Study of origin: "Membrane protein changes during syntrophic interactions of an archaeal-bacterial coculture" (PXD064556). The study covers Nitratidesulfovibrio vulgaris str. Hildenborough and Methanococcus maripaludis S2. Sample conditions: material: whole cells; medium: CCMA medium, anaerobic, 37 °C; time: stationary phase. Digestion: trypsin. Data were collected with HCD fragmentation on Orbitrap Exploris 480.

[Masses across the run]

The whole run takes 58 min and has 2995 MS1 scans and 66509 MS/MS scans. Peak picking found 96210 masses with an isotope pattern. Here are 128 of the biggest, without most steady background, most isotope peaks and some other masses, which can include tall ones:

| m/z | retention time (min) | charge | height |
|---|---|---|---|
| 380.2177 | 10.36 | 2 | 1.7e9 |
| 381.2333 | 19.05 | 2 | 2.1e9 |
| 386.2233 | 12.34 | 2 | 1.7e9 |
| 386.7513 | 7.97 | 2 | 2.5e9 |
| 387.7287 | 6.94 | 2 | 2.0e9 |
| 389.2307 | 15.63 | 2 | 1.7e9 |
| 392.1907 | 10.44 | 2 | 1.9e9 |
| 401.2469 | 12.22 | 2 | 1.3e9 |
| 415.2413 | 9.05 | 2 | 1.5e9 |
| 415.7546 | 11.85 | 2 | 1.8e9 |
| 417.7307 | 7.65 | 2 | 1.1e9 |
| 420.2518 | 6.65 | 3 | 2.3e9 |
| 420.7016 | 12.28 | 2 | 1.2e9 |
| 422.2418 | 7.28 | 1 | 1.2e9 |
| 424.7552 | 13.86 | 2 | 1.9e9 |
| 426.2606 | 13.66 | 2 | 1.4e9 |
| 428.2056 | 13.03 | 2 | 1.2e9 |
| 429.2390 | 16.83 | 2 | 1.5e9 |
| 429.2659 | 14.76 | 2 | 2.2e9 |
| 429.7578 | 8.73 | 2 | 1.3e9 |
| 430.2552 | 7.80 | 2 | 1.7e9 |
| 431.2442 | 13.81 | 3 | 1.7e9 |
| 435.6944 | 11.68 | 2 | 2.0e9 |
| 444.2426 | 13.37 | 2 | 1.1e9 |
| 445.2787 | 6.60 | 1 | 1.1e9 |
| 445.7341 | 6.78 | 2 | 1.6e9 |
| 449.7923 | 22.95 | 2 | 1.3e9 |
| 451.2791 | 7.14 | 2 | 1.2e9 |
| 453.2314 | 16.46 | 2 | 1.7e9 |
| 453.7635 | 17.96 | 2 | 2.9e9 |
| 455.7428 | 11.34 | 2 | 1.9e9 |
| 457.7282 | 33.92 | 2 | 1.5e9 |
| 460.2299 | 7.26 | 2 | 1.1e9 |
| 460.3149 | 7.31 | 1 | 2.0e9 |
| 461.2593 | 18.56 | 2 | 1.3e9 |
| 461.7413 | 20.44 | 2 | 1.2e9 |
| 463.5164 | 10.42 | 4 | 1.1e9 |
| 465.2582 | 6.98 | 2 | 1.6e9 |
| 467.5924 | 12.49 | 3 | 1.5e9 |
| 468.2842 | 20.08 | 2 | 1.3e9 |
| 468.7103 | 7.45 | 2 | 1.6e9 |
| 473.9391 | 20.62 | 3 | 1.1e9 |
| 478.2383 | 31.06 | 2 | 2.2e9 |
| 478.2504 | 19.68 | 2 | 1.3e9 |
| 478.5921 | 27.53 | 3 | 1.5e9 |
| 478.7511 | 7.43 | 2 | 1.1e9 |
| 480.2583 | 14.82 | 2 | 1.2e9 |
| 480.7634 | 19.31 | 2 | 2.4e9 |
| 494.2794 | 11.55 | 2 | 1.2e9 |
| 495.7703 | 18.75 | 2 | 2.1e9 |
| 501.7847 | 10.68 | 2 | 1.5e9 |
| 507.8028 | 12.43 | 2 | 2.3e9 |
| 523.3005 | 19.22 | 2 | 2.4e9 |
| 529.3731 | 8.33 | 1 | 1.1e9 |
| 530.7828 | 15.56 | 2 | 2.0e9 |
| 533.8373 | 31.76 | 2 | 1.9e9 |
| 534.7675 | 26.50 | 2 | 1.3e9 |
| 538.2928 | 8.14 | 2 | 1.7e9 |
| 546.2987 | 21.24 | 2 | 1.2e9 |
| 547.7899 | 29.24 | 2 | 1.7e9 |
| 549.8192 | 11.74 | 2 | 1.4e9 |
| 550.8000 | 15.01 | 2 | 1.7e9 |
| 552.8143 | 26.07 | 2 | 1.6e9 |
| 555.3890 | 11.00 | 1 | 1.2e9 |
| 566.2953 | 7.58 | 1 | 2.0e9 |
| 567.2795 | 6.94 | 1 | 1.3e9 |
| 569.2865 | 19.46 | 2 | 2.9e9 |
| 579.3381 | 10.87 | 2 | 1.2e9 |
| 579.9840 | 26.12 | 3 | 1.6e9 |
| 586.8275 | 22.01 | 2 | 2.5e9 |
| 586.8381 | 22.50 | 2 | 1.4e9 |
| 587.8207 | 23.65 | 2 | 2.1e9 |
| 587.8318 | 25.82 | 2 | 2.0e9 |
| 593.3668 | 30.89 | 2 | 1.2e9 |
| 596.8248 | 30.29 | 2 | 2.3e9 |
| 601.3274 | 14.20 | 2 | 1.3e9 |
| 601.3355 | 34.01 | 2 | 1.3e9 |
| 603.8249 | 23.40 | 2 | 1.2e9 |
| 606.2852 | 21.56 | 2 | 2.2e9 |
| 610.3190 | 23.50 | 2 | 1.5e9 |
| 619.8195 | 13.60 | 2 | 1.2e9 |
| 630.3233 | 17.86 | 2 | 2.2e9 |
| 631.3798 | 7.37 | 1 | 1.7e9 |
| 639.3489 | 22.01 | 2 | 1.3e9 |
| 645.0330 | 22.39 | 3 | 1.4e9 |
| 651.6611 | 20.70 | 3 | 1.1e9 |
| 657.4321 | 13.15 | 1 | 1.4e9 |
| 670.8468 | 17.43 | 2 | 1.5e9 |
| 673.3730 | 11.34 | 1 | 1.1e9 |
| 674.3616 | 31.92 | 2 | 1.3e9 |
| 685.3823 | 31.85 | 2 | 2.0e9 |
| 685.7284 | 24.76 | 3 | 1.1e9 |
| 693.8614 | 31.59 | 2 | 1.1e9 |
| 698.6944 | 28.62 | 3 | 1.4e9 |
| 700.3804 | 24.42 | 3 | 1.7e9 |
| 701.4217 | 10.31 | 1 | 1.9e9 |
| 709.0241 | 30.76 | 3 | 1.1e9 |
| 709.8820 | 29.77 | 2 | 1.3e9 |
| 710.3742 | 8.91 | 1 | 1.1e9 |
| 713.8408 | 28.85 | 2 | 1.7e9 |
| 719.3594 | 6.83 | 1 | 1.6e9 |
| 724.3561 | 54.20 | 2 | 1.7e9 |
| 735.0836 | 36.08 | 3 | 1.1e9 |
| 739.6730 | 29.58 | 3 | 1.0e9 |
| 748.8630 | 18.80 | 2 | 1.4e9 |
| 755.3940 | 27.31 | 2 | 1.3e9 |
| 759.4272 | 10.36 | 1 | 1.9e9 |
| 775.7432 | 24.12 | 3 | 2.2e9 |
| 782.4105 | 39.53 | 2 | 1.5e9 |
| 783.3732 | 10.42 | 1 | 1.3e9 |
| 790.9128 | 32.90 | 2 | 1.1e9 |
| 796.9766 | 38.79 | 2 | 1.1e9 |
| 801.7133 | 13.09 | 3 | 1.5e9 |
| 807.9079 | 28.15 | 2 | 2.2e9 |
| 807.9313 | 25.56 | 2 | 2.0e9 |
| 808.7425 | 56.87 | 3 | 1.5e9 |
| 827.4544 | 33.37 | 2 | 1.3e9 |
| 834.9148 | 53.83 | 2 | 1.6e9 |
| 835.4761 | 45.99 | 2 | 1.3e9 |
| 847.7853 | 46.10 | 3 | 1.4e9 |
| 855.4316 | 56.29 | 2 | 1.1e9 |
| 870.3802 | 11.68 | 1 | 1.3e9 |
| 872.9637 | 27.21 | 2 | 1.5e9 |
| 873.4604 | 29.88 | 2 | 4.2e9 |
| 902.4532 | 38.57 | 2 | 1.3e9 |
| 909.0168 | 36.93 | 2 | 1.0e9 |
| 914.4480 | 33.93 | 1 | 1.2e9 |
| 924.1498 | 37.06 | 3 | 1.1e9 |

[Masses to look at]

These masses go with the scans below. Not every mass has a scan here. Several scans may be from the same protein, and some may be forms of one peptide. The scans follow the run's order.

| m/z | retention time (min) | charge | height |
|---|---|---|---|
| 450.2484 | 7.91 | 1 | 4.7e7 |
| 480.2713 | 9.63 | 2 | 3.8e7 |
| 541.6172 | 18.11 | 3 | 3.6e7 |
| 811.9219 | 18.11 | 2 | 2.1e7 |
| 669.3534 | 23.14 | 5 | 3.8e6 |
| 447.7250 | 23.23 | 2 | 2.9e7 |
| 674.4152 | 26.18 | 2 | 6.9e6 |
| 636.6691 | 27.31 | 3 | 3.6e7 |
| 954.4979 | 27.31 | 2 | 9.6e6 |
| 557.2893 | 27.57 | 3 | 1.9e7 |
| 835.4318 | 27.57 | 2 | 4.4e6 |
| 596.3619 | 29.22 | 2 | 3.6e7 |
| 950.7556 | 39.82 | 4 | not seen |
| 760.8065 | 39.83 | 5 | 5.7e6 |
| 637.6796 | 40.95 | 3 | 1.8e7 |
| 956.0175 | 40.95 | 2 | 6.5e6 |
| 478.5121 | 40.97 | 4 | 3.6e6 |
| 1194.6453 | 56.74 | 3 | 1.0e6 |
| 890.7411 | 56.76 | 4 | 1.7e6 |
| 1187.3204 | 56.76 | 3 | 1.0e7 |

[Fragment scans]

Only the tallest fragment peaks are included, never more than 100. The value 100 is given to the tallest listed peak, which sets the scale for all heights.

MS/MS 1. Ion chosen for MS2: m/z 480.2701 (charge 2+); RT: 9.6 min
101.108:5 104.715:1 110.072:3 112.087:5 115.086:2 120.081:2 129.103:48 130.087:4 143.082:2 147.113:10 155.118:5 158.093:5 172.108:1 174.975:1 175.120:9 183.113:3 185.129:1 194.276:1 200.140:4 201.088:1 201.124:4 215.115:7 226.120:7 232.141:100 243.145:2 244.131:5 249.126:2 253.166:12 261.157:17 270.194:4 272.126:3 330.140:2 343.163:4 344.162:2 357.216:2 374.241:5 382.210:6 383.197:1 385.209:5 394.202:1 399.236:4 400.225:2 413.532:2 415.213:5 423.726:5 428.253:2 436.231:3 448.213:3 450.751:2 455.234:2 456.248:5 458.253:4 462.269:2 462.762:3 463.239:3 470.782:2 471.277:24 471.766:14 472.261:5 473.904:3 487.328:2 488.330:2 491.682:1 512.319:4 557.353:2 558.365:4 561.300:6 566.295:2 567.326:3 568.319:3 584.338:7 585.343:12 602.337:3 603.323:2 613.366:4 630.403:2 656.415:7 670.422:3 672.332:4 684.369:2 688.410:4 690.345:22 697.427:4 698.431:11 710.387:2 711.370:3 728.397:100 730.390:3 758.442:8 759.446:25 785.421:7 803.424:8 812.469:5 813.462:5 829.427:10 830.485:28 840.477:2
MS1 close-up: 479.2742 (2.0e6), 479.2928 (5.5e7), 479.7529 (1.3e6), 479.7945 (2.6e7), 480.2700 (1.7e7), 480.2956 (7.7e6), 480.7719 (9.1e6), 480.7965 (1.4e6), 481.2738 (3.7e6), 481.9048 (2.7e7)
Rank 1: IRELTDGR (99%)
Source protein: Quinone oxidoreductase (qor, Q727V0, Nitratidesulfovibrio vulgaris)
What each peak is:
y1: 175.120
y2: 232.141
y4: 448.213
y5: 561.300
y6: 690.345
y7++: 423.726
b2: 270.194
b3: 399.236
b4: 512.319
b5: 613.366
b6: 728.397
b7: 785.421
y1-NH3: 158.093
y2-NH3: 215.115
y3-NH3: 330.140
y6-H2O: 672.332
y7-NH3: 829.427
y7-NH3++: 415.213
b2-NH3: 253.166
b3-NH3: 382.210
b6-H2O: 710.387
b6-NH3: 711.370
imm(R-NH3): 112.087

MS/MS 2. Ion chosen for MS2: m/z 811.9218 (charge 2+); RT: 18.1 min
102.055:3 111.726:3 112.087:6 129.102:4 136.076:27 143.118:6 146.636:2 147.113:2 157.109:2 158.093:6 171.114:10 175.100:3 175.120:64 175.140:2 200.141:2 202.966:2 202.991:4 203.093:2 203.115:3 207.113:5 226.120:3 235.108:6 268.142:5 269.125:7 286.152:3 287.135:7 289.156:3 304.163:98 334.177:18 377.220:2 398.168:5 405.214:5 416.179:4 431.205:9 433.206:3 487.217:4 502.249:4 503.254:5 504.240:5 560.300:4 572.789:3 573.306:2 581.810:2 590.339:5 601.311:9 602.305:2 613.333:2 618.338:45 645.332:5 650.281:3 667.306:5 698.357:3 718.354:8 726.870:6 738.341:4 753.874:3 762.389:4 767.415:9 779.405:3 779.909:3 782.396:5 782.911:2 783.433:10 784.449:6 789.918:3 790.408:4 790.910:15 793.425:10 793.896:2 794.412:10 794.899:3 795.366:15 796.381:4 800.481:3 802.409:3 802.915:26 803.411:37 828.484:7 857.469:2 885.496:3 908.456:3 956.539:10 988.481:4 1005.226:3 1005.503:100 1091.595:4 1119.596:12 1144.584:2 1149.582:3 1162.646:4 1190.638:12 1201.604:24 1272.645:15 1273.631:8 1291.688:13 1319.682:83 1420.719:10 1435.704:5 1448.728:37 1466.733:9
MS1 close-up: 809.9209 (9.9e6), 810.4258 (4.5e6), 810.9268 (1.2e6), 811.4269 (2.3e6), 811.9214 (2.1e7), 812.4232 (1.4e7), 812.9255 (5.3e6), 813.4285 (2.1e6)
Rank 1: VAYAGRPIGAYAEER (99%)
Source protein: Quinone oxidoreductase (qor, Q727V0, Nitratidesulfovibrio vulgaris)
What each peak is:
y1: 175.120
y2: 304.163
y3: 433.206
y4: 504.240
y5: 667.306
y6: 738.341
y7: 795.366
y8: 908.456
y9: 1005.503
y9++: 503.254
y12++: 645.332
y13++: 726.870
y14++: 762.389
b2: 171.114
b3: 334.177
b4: 405.214
b6: 618.338
b8: 828.484
b9: 885.496
b10: 956.539
b11: 1119.596
b11++: 560.300
b12: 1190.638
b13: 1319.682
b14: 1448.728
y1-H2O: 157.109
y1-NH3: 158.093
y2-H2O: 286.152
y2-NH3: 287.135
y3-NH3: 416.179
y4-NH3: 487.217
y5-NH3: 650.281
y9-NH3: 988.481
y10-NH3: 1144.584
y10-NH3++: 572.789
y11-NH3: 1201.604
y12-NH3: 1272.645
y13-NH3: 1435.704
y13-NH3++: 718.354
y14-NH3++: 753.874
b6-NH3: 601.311
b7-NH3: 698.357
a2: 143.118
a4: 377.220
a6: 590.339
a8: 800.481
a12: 1162.646
a13: 1291.688
a14: 1420.719
precursor-H2O++: 802.915
precursor-NH3++: 803.411
AY-CO internal: 207.113
AY internal: 235.108
PIGAYA internal: 573.306
imm(E): 102.055
imm(R-NH3): 112.087
imm(Y): 136.076

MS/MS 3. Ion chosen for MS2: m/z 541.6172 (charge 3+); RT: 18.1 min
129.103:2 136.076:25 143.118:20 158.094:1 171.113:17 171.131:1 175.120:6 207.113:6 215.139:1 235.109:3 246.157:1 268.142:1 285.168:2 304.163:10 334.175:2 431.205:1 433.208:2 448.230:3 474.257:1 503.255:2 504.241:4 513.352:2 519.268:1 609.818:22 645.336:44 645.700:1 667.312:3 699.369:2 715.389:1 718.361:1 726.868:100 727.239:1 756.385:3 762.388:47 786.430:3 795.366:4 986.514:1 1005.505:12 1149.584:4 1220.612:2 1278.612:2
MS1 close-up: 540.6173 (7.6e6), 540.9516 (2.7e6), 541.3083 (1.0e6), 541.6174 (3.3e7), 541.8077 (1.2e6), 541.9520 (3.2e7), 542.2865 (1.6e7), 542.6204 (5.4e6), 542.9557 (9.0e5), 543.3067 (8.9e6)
The same neutral mass as scan 2, at another charge and at about the same time. Recurring here: scan 2's y4, y5, y7, y9, y9++, y12++, y13++ and y14++.
Rank 1: VAYAGRPIGAYAEER (99%)
Source protein: Quinone oxidoreductase (qor, Q727V0, Nitratidesulfovibrio vulgaris)
What each peak is:
y1: 175.120
y2: 304.163
y3: 433.208
y4: 504.241
y5: 667.312
y7: 795.366
y9: 1005.505
y9++: 503.255
y11++: 609.818
y12++: 645.336
y13++: 726.868
y14++: 762.388
b2: 171.113
b3: 334.175
b7: 715.389
y1-NH3: 158.094
y13-NH3++: 718.361
a2: 143.118
AY-CO internal: 207.113
AY internal: 235.109
AGR internal: 285.168
YAGR internal: 448.230
imm(Y): 136.076

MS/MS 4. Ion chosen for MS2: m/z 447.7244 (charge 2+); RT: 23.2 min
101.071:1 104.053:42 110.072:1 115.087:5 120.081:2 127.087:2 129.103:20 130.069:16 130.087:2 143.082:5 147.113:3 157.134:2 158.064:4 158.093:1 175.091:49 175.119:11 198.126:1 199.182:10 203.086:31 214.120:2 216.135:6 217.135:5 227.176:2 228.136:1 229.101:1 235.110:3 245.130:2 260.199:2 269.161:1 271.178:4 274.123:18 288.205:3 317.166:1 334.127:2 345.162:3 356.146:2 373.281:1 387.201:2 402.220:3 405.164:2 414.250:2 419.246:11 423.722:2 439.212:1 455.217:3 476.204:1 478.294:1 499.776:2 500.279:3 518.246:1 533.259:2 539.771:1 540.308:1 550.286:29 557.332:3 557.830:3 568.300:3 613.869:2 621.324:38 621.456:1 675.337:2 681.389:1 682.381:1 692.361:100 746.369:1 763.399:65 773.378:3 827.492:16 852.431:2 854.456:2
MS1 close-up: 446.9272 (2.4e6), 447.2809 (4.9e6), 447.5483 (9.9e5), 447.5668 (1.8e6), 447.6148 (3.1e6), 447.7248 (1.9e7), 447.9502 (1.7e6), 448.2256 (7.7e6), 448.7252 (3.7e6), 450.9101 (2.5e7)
Rank 1: MAAAMMLR (99%)
Source protein: Quinone oxidoreductase (qor, Q727V0, Nitratidesulfovibrio vulgaris)
What each peak is:
y1: 175.119
y2: 288.205
y3: 419.246
y4: 550.286
y5: 621.324
y6: 692.361
y7: 763.399
b2: 203.086
b3: 274.123
b4: 345.162
b5: 476.204
y1-NH3: 158.093
y2-NH3: 271.178
y3-NH3: 402.220
y4-NH3: 533.259
y6-NH3: 675.337
y7-NH3: 746.369
a2: 175.091
a4: 317.166
precursor-NH3++: 439.212
AA-CO internal: 115.087
AA internal: 143.082
AAA internal: 214.120
AMM internal: 334.127
AAMM internal: 405.164
imm(M): 104.053

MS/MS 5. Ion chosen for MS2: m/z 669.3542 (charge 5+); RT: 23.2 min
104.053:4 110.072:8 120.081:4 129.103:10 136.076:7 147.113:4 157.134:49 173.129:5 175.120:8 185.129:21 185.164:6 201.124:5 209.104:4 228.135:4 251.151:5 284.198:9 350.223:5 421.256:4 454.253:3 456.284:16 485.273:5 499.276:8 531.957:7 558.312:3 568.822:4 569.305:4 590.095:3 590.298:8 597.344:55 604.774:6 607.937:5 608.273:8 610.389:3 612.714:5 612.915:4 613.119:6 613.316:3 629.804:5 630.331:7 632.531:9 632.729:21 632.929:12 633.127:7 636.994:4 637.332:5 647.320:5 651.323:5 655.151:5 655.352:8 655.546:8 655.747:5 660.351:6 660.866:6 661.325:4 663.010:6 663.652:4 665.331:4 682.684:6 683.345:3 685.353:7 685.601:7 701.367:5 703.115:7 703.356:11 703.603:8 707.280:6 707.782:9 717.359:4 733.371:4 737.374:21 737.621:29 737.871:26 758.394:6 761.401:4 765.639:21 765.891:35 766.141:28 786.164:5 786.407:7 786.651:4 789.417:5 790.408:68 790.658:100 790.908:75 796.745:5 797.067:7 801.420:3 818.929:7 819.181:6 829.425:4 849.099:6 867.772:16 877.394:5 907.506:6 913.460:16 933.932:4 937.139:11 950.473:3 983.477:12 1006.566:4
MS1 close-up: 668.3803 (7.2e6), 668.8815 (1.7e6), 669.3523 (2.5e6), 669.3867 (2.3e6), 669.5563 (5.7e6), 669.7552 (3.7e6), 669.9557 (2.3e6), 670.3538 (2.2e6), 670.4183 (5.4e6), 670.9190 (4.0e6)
Rank 1: AIVLHAHGGVDNLHWEERDPGRPGAGEALIR (60%)
Source protein: Quinone oxidoreductase (qor, Q727V0, Nitratidesulfovibrio vulgaris), if the peptide is right
What each peak is:
y1: 175.120
y12++: 597.344
y15+++: 531.957
y17+++: 636.994
y18+++: 682.684
y20+++: 758.394
y24+++: 867.772
y25+++: 913.460
y26+++: 937.139
y28^5: 612.714
y29^5: 632.531
b2: 185.129
b3: 284.198
b19+++: 717.359
a2: 157.134
VLH internal: 350.223
VLHA internal: 421.256
imm(H): 110.072
y28^5 isotope: 612.915
y28^5 2nd isotope: 613.119
y28^5 3rd isotope: 613.316
y29^5 isotope: 632.729
y29^5 2nd isotope: 632.929
y29^5 3rd isotope: 633.127
y17+++ isotope: 637.332

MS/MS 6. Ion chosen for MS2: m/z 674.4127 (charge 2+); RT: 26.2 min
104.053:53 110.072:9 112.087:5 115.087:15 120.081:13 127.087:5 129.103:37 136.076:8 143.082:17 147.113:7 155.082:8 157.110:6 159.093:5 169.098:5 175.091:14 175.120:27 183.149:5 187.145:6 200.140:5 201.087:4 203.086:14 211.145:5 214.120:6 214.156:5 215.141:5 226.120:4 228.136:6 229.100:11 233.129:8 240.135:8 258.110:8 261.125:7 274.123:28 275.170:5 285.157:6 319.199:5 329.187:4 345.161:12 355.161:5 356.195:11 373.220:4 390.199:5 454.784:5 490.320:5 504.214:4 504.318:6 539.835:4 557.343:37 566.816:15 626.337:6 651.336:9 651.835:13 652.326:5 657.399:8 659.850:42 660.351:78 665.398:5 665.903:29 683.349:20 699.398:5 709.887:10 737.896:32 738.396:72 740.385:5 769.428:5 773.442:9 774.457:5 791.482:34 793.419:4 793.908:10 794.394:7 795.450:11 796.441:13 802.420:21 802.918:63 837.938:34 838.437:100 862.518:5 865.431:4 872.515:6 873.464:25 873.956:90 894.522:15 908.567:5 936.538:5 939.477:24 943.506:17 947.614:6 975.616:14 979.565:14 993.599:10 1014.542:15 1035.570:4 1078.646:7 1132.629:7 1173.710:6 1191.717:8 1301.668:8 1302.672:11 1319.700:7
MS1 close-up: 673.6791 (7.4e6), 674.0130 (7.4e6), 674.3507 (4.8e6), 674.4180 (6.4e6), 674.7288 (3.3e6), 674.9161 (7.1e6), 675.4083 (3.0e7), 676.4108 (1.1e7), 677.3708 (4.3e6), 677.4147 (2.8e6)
Rank 1: RLVPLPDAIPTR (90%)
Source protein: Quinone oxidoreductase (qor, Q727V0, Nitratidesulfovibrio vulgaris)
What each peak is:
y1: 175.120
y3: 373.220
y5: 557.343
y7: 769.428
y9: 979.565
y10: 1078.646
y11: 1191.717
b7: 791.482
b8: 862.518
b9: 975.616
b11: 1173.710
y1-H2O: 157.110
y3-NH3: 356.195
b7-NH3: 774.457
a9: 947.614
precursor-NH3++: 665.903
imm(R-NH3): 112.087

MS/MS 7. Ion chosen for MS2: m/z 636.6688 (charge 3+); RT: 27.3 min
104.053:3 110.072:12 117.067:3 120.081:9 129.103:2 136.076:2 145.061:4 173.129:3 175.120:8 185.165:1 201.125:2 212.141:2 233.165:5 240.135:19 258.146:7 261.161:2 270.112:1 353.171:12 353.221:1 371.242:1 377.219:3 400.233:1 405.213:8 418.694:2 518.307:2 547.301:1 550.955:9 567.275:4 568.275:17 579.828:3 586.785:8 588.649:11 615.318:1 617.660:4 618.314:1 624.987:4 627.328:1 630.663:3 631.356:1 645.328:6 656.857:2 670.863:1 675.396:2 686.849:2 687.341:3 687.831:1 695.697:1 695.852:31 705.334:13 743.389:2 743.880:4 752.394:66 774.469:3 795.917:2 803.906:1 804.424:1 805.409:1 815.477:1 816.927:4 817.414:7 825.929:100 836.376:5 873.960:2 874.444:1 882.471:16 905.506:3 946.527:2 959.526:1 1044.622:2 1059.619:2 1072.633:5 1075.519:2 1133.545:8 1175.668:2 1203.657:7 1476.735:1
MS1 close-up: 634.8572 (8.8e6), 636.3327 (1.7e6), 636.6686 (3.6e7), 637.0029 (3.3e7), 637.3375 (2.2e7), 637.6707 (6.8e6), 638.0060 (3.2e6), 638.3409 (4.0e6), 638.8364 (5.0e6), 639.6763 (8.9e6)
Rank 1: GSLFLTRPSLMHYTER (99%)
Source protein: Quinone oxidoreductase (qor, Q727V0, Nitratidesulfovibrio vulgaris)
What each peak is:
y1: 175.120
y4: 568.275
y5: 705.334
y5++: 353.171
y6: 836.376
y6++: 418.694
y9: 1133.545
y9++: 567.275
y10++: 645.328
y11++: 695.852
y13++: 825.929
y13+++: 550.955
y14++: 882.471
y14+++: 588.649
y15+++: 617.660
b2: 145.061
b3: 258.146
b4: 405.213
b9: 959.526
b11: 1203.657
b12++: 670.863
b13++: 752.394
y11-H2O++: 686.849
y11-NH3++: 687.341
y13-H2O++: 816.927
y13-NH3++: 817.414
y14-NH3++: 873.960
b3-H2O: 240.135
b13-H2O++: 743.389
b13-NH3++: 743.880
a2: 117.067
a4: 377.219
a11: 1175.668
precursor-H2O+++: 630.663
SL-CO internal: 173.129
SL internal: 201.125
LF-CO internal: 233.165
LF internal: 261.161
LTR internal: 371.242
FLTR internal: 518.307
imm(M): 104.053
imm(H): 110.072
imm(F): 120.081
imm(Y): 136.076

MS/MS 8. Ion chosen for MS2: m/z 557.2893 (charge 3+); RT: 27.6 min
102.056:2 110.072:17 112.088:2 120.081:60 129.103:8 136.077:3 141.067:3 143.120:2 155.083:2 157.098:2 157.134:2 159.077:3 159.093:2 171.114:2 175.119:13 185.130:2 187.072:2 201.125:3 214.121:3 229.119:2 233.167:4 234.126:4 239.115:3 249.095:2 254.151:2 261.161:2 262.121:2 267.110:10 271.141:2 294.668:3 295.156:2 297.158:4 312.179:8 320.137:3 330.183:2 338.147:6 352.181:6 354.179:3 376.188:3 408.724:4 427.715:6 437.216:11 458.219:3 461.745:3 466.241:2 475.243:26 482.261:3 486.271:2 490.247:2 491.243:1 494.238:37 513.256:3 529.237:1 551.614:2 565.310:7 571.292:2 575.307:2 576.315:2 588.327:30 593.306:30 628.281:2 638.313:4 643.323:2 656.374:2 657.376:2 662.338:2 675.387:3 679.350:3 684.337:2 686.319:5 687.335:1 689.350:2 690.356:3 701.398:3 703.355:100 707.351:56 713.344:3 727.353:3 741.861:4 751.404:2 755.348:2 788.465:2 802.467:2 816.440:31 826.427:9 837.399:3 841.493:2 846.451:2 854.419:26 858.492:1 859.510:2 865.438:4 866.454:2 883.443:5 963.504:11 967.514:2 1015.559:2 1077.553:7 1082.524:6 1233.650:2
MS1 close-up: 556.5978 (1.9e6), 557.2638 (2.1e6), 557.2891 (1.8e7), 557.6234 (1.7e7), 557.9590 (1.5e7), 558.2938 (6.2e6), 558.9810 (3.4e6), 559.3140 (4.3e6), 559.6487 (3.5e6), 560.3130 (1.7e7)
Rank 1: HEAVGVNFIDIYHR (99%)
Source protein: Quinone oxidoreductase (qor, Q727V0, Nitratidesulfovibrio vulgaris)
What each peak is:
y1: 175.119
y2: 312.179
y3: 475.243
y4: 588.327
y4++: 294.668
y5: 703.355
y5++: 352.181
y6: 816.440
y6++: 408.724
y7: 963.504
y7++: 482.261
y8: 1077.553
y10: 1233.650
b2: 267.110
b3: 338.147
b4: 437.216
b5: 494.238
b6: 593.306
b6++: 297.158
b7: 707.351
b7++: 354.179
b8: 854.419
b8++: 427.715
b10: 1082.524
y2-NH3: 295.156
y3-NH3: 458.219
b3-H2O: 320.137
b8-NH3: 837.399
a2: 239.115
a5: 466.241
a6: 565.310
a7: 679.350
a8: 826.427
precursor-NH3+++: 551.614
VG-CO internal: 129.103
AV-CO internal: 143.120
VG internal: 157.098
AV internal: 171.114
ID-CO internal: 201.125
VN internal: 214.121
ID internal: 229.119
FI-CO internal: 233.167
NF-CO internal: 234.126
FI internal: 261.161
NF internal: 262.121
GVN internal: 271.141
FID internal: 376.188
imm(E): 102.056
imm(H): 110.072
imm(R-NH3): 112.088
imm(F): 120.081
imm(Y): 136.077

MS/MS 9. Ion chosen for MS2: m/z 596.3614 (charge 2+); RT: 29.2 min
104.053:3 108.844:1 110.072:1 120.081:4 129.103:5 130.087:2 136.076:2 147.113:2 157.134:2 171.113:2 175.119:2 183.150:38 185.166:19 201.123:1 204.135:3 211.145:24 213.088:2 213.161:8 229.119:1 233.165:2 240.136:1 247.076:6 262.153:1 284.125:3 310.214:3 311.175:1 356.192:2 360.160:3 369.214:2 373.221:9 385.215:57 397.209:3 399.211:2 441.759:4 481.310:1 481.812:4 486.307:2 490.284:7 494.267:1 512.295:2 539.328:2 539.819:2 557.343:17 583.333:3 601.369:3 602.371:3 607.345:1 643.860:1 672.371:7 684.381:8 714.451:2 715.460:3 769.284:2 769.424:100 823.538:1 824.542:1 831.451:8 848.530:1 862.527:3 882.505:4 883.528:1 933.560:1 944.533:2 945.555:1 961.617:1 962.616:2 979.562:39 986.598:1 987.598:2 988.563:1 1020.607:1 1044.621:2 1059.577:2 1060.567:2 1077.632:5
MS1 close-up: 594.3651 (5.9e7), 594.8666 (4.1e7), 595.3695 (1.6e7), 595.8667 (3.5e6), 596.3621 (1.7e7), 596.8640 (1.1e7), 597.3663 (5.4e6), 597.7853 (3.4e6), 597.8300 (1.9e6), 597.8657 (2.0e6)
Relative to scan 6, the neutral mass is about 156.10 Da lighter. Shared peaks include that scan's y1, y3, y5, y7 and y9.
Rank 1: LVPLPDAIPTR (99%)
Source protein: Quinone oxidoreductase (qor, Q727V0, Nitratidesulfovibrio vulgaris)
What each peak is:
y1: 175.119
y3: 373.221
y4: 486.307
y5: 557.343
y6: 672.371
y7: 769.424
y7++: 385.215
y8: 882.505
y8++: 441.759
y9: 979.562
y9++: 490.284
y10++: 539.819
b2: 213.161
b3: 310.214
y3-NH3: 356.192
y5-H2O: 539.328
a2: 185.166
PL-CO internal: 183.150
PL internal: 211.145
PD internal: 213.088
PDA internal: 284.125
LPDA internal: 397.209
PLPDAI internal: 607.345
Likely also present: MDIFTAIHSR/2 at m/z 595.81, with b2 247.076, y2 262.153, b3 360.160, y3 399.211, y4 512.295, y5 583.333, y6 684.381, y7 831.451, y8 944.533

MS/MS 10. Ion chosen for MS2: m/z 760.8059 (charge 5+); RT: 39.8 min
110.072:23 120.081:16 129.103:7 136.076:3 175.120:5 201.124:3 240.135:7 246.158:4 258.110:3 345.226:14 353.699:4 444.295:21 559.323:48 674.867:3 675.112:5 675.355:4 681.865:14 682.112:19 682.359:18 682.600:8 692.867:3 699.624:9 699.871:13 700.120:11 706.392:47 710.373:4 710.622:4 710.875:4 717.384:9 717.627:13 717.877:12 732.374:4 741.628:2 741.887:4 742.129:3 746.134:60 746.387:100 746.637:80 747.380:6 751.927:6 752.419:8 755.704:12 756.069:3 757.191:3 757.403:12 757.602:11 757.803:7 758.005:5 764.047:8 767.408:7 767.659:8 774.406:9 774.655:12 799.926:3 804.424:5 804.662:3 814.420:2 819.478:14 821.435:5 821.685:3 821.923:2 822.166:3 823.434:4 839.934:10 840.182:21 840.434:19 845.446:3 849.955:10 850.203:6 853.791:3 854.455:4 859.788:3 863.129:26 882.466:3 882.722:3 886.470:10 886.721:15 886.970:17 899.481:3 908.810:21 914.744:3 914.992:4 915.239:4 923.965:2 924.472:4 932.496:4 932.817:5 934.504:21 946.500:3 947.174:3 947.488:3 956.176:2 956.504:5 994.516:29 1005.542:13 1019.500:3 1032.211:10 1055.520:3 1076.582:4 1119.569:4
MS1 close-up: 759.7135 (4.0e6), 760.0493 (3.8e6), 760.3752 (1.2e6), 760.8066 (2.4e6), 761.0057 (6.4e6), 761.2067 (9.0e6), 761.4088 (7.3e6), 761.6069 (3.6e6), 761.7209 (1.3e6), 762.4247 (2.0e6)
Rank 1: GSLFLTRPSLMHYTERREDLLAHAADLFDVVAR (90%)
Source protein: Quinone oxidoreductase (qor, Q727V0, Nitratidesulfovibrio vulgaris)
What each peak is:
y1: 175.120
y2: 246.158
y3: 345.226
y4: 444.295
y5: 559.323
y6: 706.392
y6++: 353.699
y7: 819.478
y8: 934.504
y9: 1005.542
y10: 1076.582
b19+++: 764.047
b22+++: 863.129
b23+++: 908.810
b24+++: 932.496
b25+++: 956.176
b26+++: 994.516
b27+++: 1032.211
b29+++: 1119.569
b3-H2O: 240.135
precursor-NH3^5: 757.403
AAD internal: 258.110
imm(H): 110.072
imm(F): 120.081
imm(Y): 136.076
precursor-NH3^5 isotope: 757.602
precursor-NH3^5 2nd isotope: 757.803
precursor-NH3^5 3rd isotope: 758.005
b25+++ isotope: 956.504

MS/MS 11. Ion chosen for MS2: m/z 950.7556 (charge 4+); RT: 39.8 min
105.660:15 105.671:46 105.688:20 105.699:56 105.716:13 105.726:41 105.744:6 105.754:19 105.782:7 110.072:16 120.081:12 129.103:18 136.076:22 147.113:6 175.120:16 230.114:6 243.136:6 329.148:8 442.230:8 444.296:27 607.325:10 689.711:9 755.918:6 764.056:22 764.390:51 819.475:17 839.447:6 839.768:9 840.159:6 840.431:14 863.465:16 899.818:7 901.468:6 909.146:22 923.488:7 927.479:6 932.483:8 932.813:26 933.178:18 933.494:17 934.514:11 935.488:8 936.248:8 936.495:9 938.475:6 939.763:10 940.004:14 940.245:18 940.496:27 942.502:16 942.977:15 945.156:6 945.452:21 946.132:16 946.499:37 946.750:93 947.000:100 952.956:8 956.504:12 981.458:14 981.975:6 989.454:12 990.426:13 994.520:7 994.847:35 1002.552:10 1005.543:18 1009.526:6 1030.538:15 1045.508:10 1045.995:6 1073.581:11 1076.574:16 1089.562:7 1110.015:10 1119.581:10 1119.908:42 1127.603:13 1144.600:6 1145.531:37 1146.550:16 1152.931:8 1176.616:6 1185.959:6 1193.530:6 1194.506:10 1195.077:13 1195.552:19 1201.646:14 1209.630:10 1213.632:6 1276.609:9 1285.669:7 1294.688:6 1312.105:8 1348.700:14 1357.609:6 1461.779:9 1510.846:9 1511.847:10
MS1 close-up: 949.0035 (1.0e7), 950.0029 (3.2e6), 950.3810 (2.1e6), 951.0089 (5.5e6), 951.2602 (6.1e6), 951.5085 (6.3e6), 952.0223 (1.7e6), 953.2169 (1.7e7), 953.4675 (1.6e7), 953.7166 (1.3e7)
The same neutral mass as scan 10, at another charge and at about the same time. Recurring here: scan 10's b26+++, b29+++, y1, y4, y7, y8, y9 and y10.
Rank 1: GSLFLTRPSLMHYTERREDLLAHAADLFDVVAR (90%)
Source protein: Quinone oxidoreductase (qor, Q727V0, Nitratidesulfovibrio vulgaris)
What each peak is:
y1: 175.120
y4: 444.296
y7: 819.475
y8: 934.514
y9: 1005.543
y10: 1076.574
y11: 1213.632
y11++: 607.325
y14: 1510.846
y14++: 755.918
y18+++: 689.711
b19+++: 764.056
b21+++: 839.447
b24+++: 932.483
b26+++: 994.520
b29+++: 1119.581
y17-H2O++: 947.000
b9-NH3: 942.502
b16-H2O++: 936.495
b22-NH3++: 1285.669
precursor-NH3++++: 946.499
imm(H): 110.072
imm(F): 120.081
imm(Y): 136.076
b19+++ isotope: 764.390
precursor-NH3++++ isotope: 946.750
y14 isotope: 1511.847

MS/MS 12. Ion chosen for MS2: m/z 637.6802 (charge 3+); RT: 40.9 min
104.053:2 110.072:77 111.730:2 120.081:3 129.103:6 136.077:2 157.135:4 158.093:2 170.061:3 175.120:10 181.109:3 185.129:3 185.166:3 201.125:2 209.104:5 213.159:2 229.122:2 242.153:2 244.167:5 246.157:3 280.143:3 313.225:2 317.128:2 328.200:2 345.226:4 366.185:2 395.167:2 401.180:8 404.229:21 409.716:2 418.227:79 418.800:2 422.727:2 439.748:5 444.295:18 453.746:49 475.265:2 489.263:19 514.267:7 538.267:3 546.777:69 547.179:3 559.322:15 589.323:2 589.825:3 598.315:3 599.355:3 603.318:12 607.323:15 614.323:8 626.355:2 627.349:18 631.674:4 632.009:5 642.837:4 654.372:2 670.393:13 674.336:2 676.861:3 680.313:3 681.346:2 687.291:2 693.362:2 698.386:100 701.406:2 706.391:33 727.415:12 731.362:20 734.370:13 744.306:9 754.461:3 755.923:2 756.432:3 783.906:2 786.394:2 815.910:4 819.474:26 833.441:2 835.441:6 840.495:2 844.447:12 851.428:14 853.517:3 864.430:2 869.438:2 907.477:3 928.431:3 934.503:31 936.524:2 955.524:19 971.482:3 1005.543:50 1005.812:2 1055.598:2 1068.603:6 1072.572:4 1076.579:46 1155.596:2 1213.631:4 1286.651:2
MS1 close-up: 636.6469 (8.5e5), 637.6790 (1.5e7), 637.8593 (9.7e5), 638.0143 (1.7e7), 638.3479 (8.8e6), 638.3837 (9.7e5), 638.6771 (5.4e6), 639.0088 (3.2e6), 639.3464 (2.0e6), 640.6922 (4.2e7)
Compared with scan 10, this peptide measures about 1888.97 Da lighter. The peaks in common include that scan's y3, y4, y5, y6, y7, y8, y9 and y10.
Rank 1: REDLLAHAADLFDVVAR (99%)
Source protein: Quinone oxidoreductase (qor, Q727V0, Nitratidesulfovibrio vulgaris)
What each peak is:
y1: 175.120
y2: 246.157
y3: 345.226
y4: 444.295
y5: 559.322
y6: 706.391
y7: 819.474
y8: 934.503
y9: 1005.543
y10: 1076.579
y11: 1213.631
y11++: 607.323
y12++: 642.837
y14++: 755.923
b3: 401.180
b4: 514.267
b5: 627.349
b6: 698.386
b7: 835.441
b7++: 418.227
b8++: 453.746
b9++: 489.263
b10++: 546.777
b11++: 603.318
b12++: 676.861
b13++: 734.370
b14++: 783.906
b15++: 833.441
y1-NH3: 158.093
y3-NH3: 328.200
y11-H2O++: 598.315
b7-NH3++: 409.716
b10-NH3++: 538.267
a5: 599.355
a6: 670.393
precursor-H2O+++: 631.674
LA-CO internal: 157.135
AH-CO internal: 181.109
LA internal: 185.129
DL-CO internal: 201.125
AH internal: 209.104
DL internal: 229.122
AHA internal: 280.143
HAAD internal: 395.167
imm(H): 110.072
imm(F): 120.081
precursor-H2O+++ isotope: 632.009
y14++ isotope: 756.432

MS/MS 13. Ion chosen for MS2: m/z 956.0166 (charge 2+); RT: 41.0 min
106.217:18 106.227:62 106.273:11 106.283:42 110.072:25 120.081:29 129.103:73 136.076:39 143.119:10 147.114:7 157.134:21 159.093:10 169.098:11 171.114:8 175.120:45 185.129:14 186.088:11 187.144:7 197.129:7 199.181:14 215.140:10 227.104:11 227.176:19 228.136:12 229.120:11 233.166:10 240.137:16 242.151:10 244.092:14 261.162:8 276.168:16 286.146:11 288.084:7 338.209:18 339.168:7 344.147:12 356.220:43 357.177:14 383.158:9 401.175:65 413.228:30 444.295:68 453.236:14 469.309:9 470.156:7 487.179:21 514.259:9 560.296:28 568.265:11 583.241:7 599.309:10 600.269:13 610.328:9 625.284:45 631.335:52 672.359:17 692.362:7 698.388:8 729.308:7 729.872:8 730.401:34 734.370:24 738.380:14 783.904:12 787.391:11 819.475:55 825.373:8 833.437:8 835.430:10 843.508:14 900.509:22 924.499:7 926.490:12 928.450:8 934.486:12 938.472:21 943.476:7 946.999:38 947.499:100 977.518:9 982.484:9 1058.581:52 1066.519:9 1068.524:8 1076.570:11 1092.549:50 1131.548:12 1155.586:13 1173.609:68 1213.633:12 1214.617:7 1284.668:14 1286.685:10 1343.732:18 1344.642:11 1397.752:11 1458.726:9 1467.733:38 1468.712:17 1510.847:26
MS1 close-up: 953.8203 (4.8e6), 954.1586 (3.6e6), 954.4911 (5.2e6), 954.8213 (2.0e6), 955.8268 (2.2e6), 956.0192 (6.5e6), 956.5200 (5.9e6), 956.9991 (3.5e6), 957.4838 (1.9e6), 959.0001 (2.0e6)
The same neutral mass as scan 12, at another charge and at about the same time. The peaks in common include scan 12's b14++, b15++, y1, y4, y7, y8, y10 and y11.
Rank 1: REDLLAHAADLFDVVAR (99%)
Source protein: Quinone oxidoreductase (qor, Q727V0, Nitratidesulfovibrio vulgaris)
What each peak is:
y1: 175.120
y4: 444.295
y7: 819.475
y8: 934.486
y10: 1076.570
y11: 1213.633
y12: 1284.668
y13: 1397.752
y14: 1510.847
b2: 286.146
b3: 401.175
b4: 514.259
b6: 698.388
b7: 835.430
b9: 977.518
b10: 1092.549
b13: 1467.733
b13++: 734.370
b14++: 783.904
b15++: 833.437
y10-H2O: 1058.581
b5-NH3: 610.328
precursor-H2O++: 946.999
precursor-NH3++: 947.499
imm(H): 110.072
imm(F): 120.081

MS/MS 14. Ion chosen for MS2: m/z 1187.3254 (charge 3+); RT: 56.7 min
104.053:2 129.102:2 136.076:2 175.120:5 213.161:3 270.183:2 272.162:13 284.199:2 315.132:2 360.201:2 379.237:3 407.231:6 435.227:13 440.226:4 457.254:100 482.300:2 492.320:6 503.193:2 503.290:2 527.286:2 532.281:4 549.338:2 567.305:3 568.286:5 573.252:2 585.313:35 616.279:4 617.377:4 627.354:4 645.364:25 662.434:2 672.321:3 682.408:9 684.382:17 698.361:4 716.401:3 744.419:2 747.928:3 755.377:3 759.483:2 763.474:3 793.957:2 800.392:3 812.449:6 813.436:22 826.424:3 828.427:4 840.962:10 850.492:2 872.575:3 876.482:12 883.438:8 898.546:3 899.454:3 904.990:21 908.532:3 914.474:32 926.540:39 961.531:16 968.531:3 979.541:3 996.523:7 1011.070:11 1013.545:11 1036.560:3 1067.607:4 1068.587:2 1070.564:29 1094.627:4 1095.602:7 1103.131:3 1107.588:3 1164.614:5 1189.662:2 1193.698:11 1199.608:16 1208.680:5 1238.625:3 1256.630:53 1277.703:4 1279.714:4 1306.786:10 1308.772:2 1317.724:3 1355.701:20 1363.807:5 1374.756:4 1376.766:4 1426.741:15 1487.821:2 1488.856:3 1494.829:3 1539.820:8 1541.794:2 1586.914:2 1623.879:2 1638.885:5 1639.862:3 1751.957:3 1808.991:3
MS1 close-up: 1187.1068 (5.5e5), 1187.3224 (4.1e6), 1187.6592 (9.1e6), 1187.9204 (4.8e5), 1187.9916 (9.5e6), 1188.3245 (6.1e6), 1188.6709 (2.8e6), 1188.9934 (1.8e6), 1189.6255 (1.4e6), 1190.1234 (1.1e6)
Rank 1: TGLYPLPALPAVLGMEGAGIVLAVGEGVTEVQPGQR (99%)
Source protein: Quinone oxidoreductase (qor, Q727V0, Nitratidesulfovibrio vulgaris)
What each peak is:
y1: 175.120
y3: 360.201
y4: 457.254
y5: 585.313
y6: 684.382
y8: 914.474
y9: 1013.545
y10: 1070.564
y11: 1199.608
y12: 1256.630
y13: 1355.701
y14: 1426.741
y15: 1539.820
y16: 1638.885
b3: 272.162
b4: 435.227
b5: 532.281
b6: 645.364
b9: 926.540
b11: 1094.627
b12: 1193.698
b13: 1306.786
b14: 1363.807
b16: 1623.879
b18: 1751.957
y4-NH3: 440.226
y5-NH3: 568.286
y9-NH3: 996.523
y12-H2O: 1238.625
b6-H2O: 627.354
b9-H2O: 908.532
a4: 407.231
a9: 898.546
VL internal: 213.161
VLG internal: 270.183
AVL internal: 284.199
EGAG internal: 315.132
PLPA internal: 379.237
PLPAL internal: 492.320
PALPAV internal: 549.338
imm(M): 104.053
imm(Y): 136.076

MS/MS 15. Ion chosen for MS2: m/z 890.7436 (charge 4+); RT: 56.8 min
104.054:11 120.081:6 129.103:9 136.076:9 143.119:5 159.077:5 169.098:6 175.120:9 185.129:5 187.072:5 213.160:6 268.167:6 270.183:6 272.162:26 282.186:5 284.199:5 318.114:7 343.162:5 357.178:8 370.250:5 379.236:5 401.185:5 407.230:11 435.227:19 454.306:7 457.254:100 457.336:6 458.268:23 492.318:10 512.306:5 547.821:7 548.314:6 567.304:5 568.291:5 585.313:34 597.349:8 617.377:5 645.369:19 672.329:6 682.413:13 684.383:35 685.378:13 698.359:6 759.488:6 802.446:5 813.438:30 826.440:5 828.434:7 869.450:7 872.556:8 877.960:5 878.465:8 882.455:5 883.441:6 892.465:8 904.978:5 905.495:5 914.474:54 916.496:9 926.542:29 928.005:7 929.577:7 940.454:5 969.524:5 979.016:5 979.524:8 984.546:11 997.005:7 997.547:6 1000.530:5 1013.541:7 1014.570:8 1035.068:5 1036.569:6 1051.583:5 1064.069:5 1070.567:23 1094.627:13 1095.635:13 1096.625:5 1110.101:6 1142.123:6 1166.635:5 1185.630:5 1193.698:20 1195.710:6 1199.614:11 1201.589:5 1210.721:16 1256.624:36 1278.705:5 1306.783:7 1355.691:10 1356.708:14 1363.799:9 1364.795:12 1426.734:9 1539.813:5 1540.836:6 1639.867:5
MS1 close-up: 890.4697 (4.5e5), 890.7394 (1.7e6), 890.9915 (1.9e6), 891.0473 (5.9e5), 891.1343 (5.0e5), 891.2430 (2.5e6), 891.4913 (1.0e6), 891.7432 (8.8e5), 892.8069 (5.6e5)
Same neutral mass as scan 14, in a different charge state and at about the same time. The peaks in common include scan 14's y8, y9, y10, y11, y12, y13, y14 and y15.
Rank 1: TGLYPLPALPAVLGMEGAGIVLAVGEGVTEVQPGQR (99%)
Source protein: Quinone oxidoreductase (qor, Q727V0, Nitratidesulfovibrio vulgaris)
What each peak is:
y1: 175.120
y4: 457.254
y5: 585.313
y6: 684.383
y8: 914.474
y9: 1013.541
y10: 1070.567
y11: 1199.614
y12: 1256.624
y13: 1355.691
y14: 1426.734
y15: 1539.813
b2: 159.077
b3: 272.162
b4: 435.227
b6: 645.369
b9: 926.542
b11: 1094.627
b12: 1193.698
b13: 1306.783
b14: 1363.799
y5-NH3: 568.291
a4: 407.230
PA internal: 169.098
AL internal: 185.129
EG internal: 187.072
VL internal: 213.160
PAV internal: 268.167
VLG internal: 270.183
AVL internal: 284.199
GME internal: 318.114
VGEG internal: 343.162
EVQ internal: 357.178
PLPA internal: 379.236
PLPAL internal: 492.318
imm(M): 104.054
imm(Y): 136.076
b11 isotope: 1095.635
b14 isotope: 1364.795

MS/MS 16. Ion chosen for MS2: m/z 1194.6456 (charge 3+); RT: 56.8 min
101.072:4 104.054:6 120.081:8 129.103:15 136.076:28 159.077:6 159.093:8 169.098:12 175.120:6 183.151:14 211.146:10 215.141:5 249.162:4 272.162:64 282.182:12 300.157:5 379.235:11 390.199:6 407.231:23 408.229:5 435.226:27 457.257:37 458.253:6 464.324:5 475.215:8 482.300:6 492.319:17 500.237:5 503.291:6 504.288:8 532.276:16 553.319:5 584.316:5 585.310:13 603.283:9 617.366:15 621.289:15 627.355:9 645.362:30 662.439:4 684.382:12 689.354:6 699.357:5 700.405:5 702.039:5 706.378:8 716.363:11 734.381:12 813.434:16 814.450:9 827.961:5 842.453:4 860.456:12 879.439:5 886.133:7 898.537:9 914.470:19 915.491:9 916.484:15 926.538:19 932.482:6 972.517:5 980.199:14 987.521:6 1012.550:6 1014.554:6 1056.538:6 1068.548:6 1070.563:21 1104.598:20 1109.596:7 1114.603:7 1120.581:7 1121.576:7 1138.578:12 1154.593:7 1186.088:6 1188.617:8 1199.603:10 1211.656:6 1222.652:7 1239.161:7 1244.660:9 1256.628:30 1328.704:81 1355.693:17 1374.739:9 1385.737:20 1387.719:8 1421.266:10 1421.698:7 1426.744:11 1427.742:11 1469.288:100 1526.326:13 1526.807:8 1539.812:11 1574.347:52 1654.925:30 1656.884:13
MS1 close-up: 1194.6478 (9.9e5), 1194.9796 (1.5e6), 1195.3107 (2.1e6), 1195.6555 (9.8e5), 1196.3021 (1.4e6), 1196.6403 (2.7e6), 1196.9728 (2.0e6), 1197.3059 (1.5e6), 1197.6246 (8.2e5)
Relative to scan 14, this peptide measures about 21.96 Da heavier. Recurring here: that scan's y6, y8, y10, y11, y12, y13, y14 and y15.
Rank 1: TGLYPLPALPAVLGMEGAGIVLAVGEGVTEVQPGQR + a sodium ion in place of a proton (+21.982 Da) (site open) (90%)
Source protein: Quinone oxidoreductase (qor, Q727V0, Nitratidesulfovibrio vulgaris)
What each peak is:
y1: 175.120
y4: 457.257
y5: 585.310
y6: 684.382
y7: 813.434
y8: 914.470
y10: 1070.563
y11: 1199.603
y12: 1256.628
y13: 1355.693
y14: 1426.744
y15: 1539.812
y23++: 1138.578
y25++: 1244.660
y27++: 1328.704
y30++: 1469.288
y32++: 1574.347
b2: 159.077
b3: 272.162
b4: 435.226
b5: 532.276
b6: 645.362
b9: 926.538
y24-H2O++: 1186.088
b6-H2O: 627.355
a4: 407.231
a5: 504.288
a6: 617.366
a9: 898.537
precursor-H2O+++: 1188.617
PA internal: 169.098
PL-CO internal: 183.151
PL internal: 211.146
LPA internal: 282.182
PLPA internal: 379.235
PLPAL internal: 492.319
imm(Q): 101.072
imm(M): 104.054
imm(Y): 136.076
y14 isotope: 1427.742

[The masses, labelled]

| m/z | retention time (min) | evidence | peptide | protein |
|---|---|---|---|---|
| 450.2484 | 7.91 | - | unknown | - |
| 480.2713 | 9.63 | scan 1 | IRELTDGR | qor |
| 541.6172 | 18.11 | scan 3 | VAYAGRPIGAYAEER | qor |
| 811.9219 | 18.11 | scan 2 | VAYAGRPIGAYAEER | qor |
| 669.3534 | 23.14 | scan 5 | AIVLHAHGGVDNLHWEERDPGRPGAGEALIR (uncertain) | qor, if the peptide is right |
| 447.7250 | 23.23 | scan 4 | MAAAMMLR | qor |
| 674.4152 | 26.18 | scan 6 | RLVPLPDAIPTR | qor |
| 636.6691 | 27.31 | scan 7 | GSLFLTRPSLMHYTER | qor |
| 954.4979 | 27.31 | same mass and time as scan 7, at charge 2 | GSLFLTRPSLMHYTER | qor |
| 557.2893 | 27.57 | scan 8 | HEAVGVNFIDIYHR | qor |
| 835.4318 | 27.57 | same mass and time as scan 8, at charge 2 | HEAVGVNFIDIYHR | qor |
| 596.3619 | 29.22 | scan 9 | LVPLPDAIPTR | qor |
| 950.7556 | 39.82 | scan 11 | GSLFLTRPSLMHYTERREDLLAHAADLFDVVAR | qor |
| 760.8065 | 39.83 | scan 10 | GSLFLTRPSLMHYTERREDLLAHAADLFDVVAR | qor |
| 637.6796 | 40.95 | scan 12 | REDLLAHAADLFDVVAR | qor |
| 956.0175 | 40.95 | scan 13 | REDLLAHAADLFDVVAR | qor |
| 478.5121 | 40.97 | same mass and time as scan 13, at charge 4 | REDLLAHAADLFDVVAR | qor |
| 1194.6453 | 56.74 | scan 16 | TGLYPLPALPAVLGMEGAGIVLAVGEGVTEVQPGQR with a sodium ion in place of a proton (+21.982 Da); the site is not settled | qor |
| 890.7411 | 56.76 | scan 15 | TGLYPLPALPAVLGMEGAGIVLAVGEGVTEVQPGQR | qor |
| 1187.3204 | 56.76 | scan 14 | TGLYPLPALPAVLGMEGAGIVLAVGEGVTEVQPGQR | qor |

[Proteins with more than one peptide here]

- Scans 1, 2, 3, 4, 6, 7, 8, 9, 10, 11, 12, 13, 14, 15 and 16: 10 peptides of Quinone oxidoreductase (qor, Q727V0, Nitratidesulfovibrio vulgaris). These scans cover residues 35-99, 105-124, 201-208 and 257-289 of its 325 residues. Scan 5 may belong here too.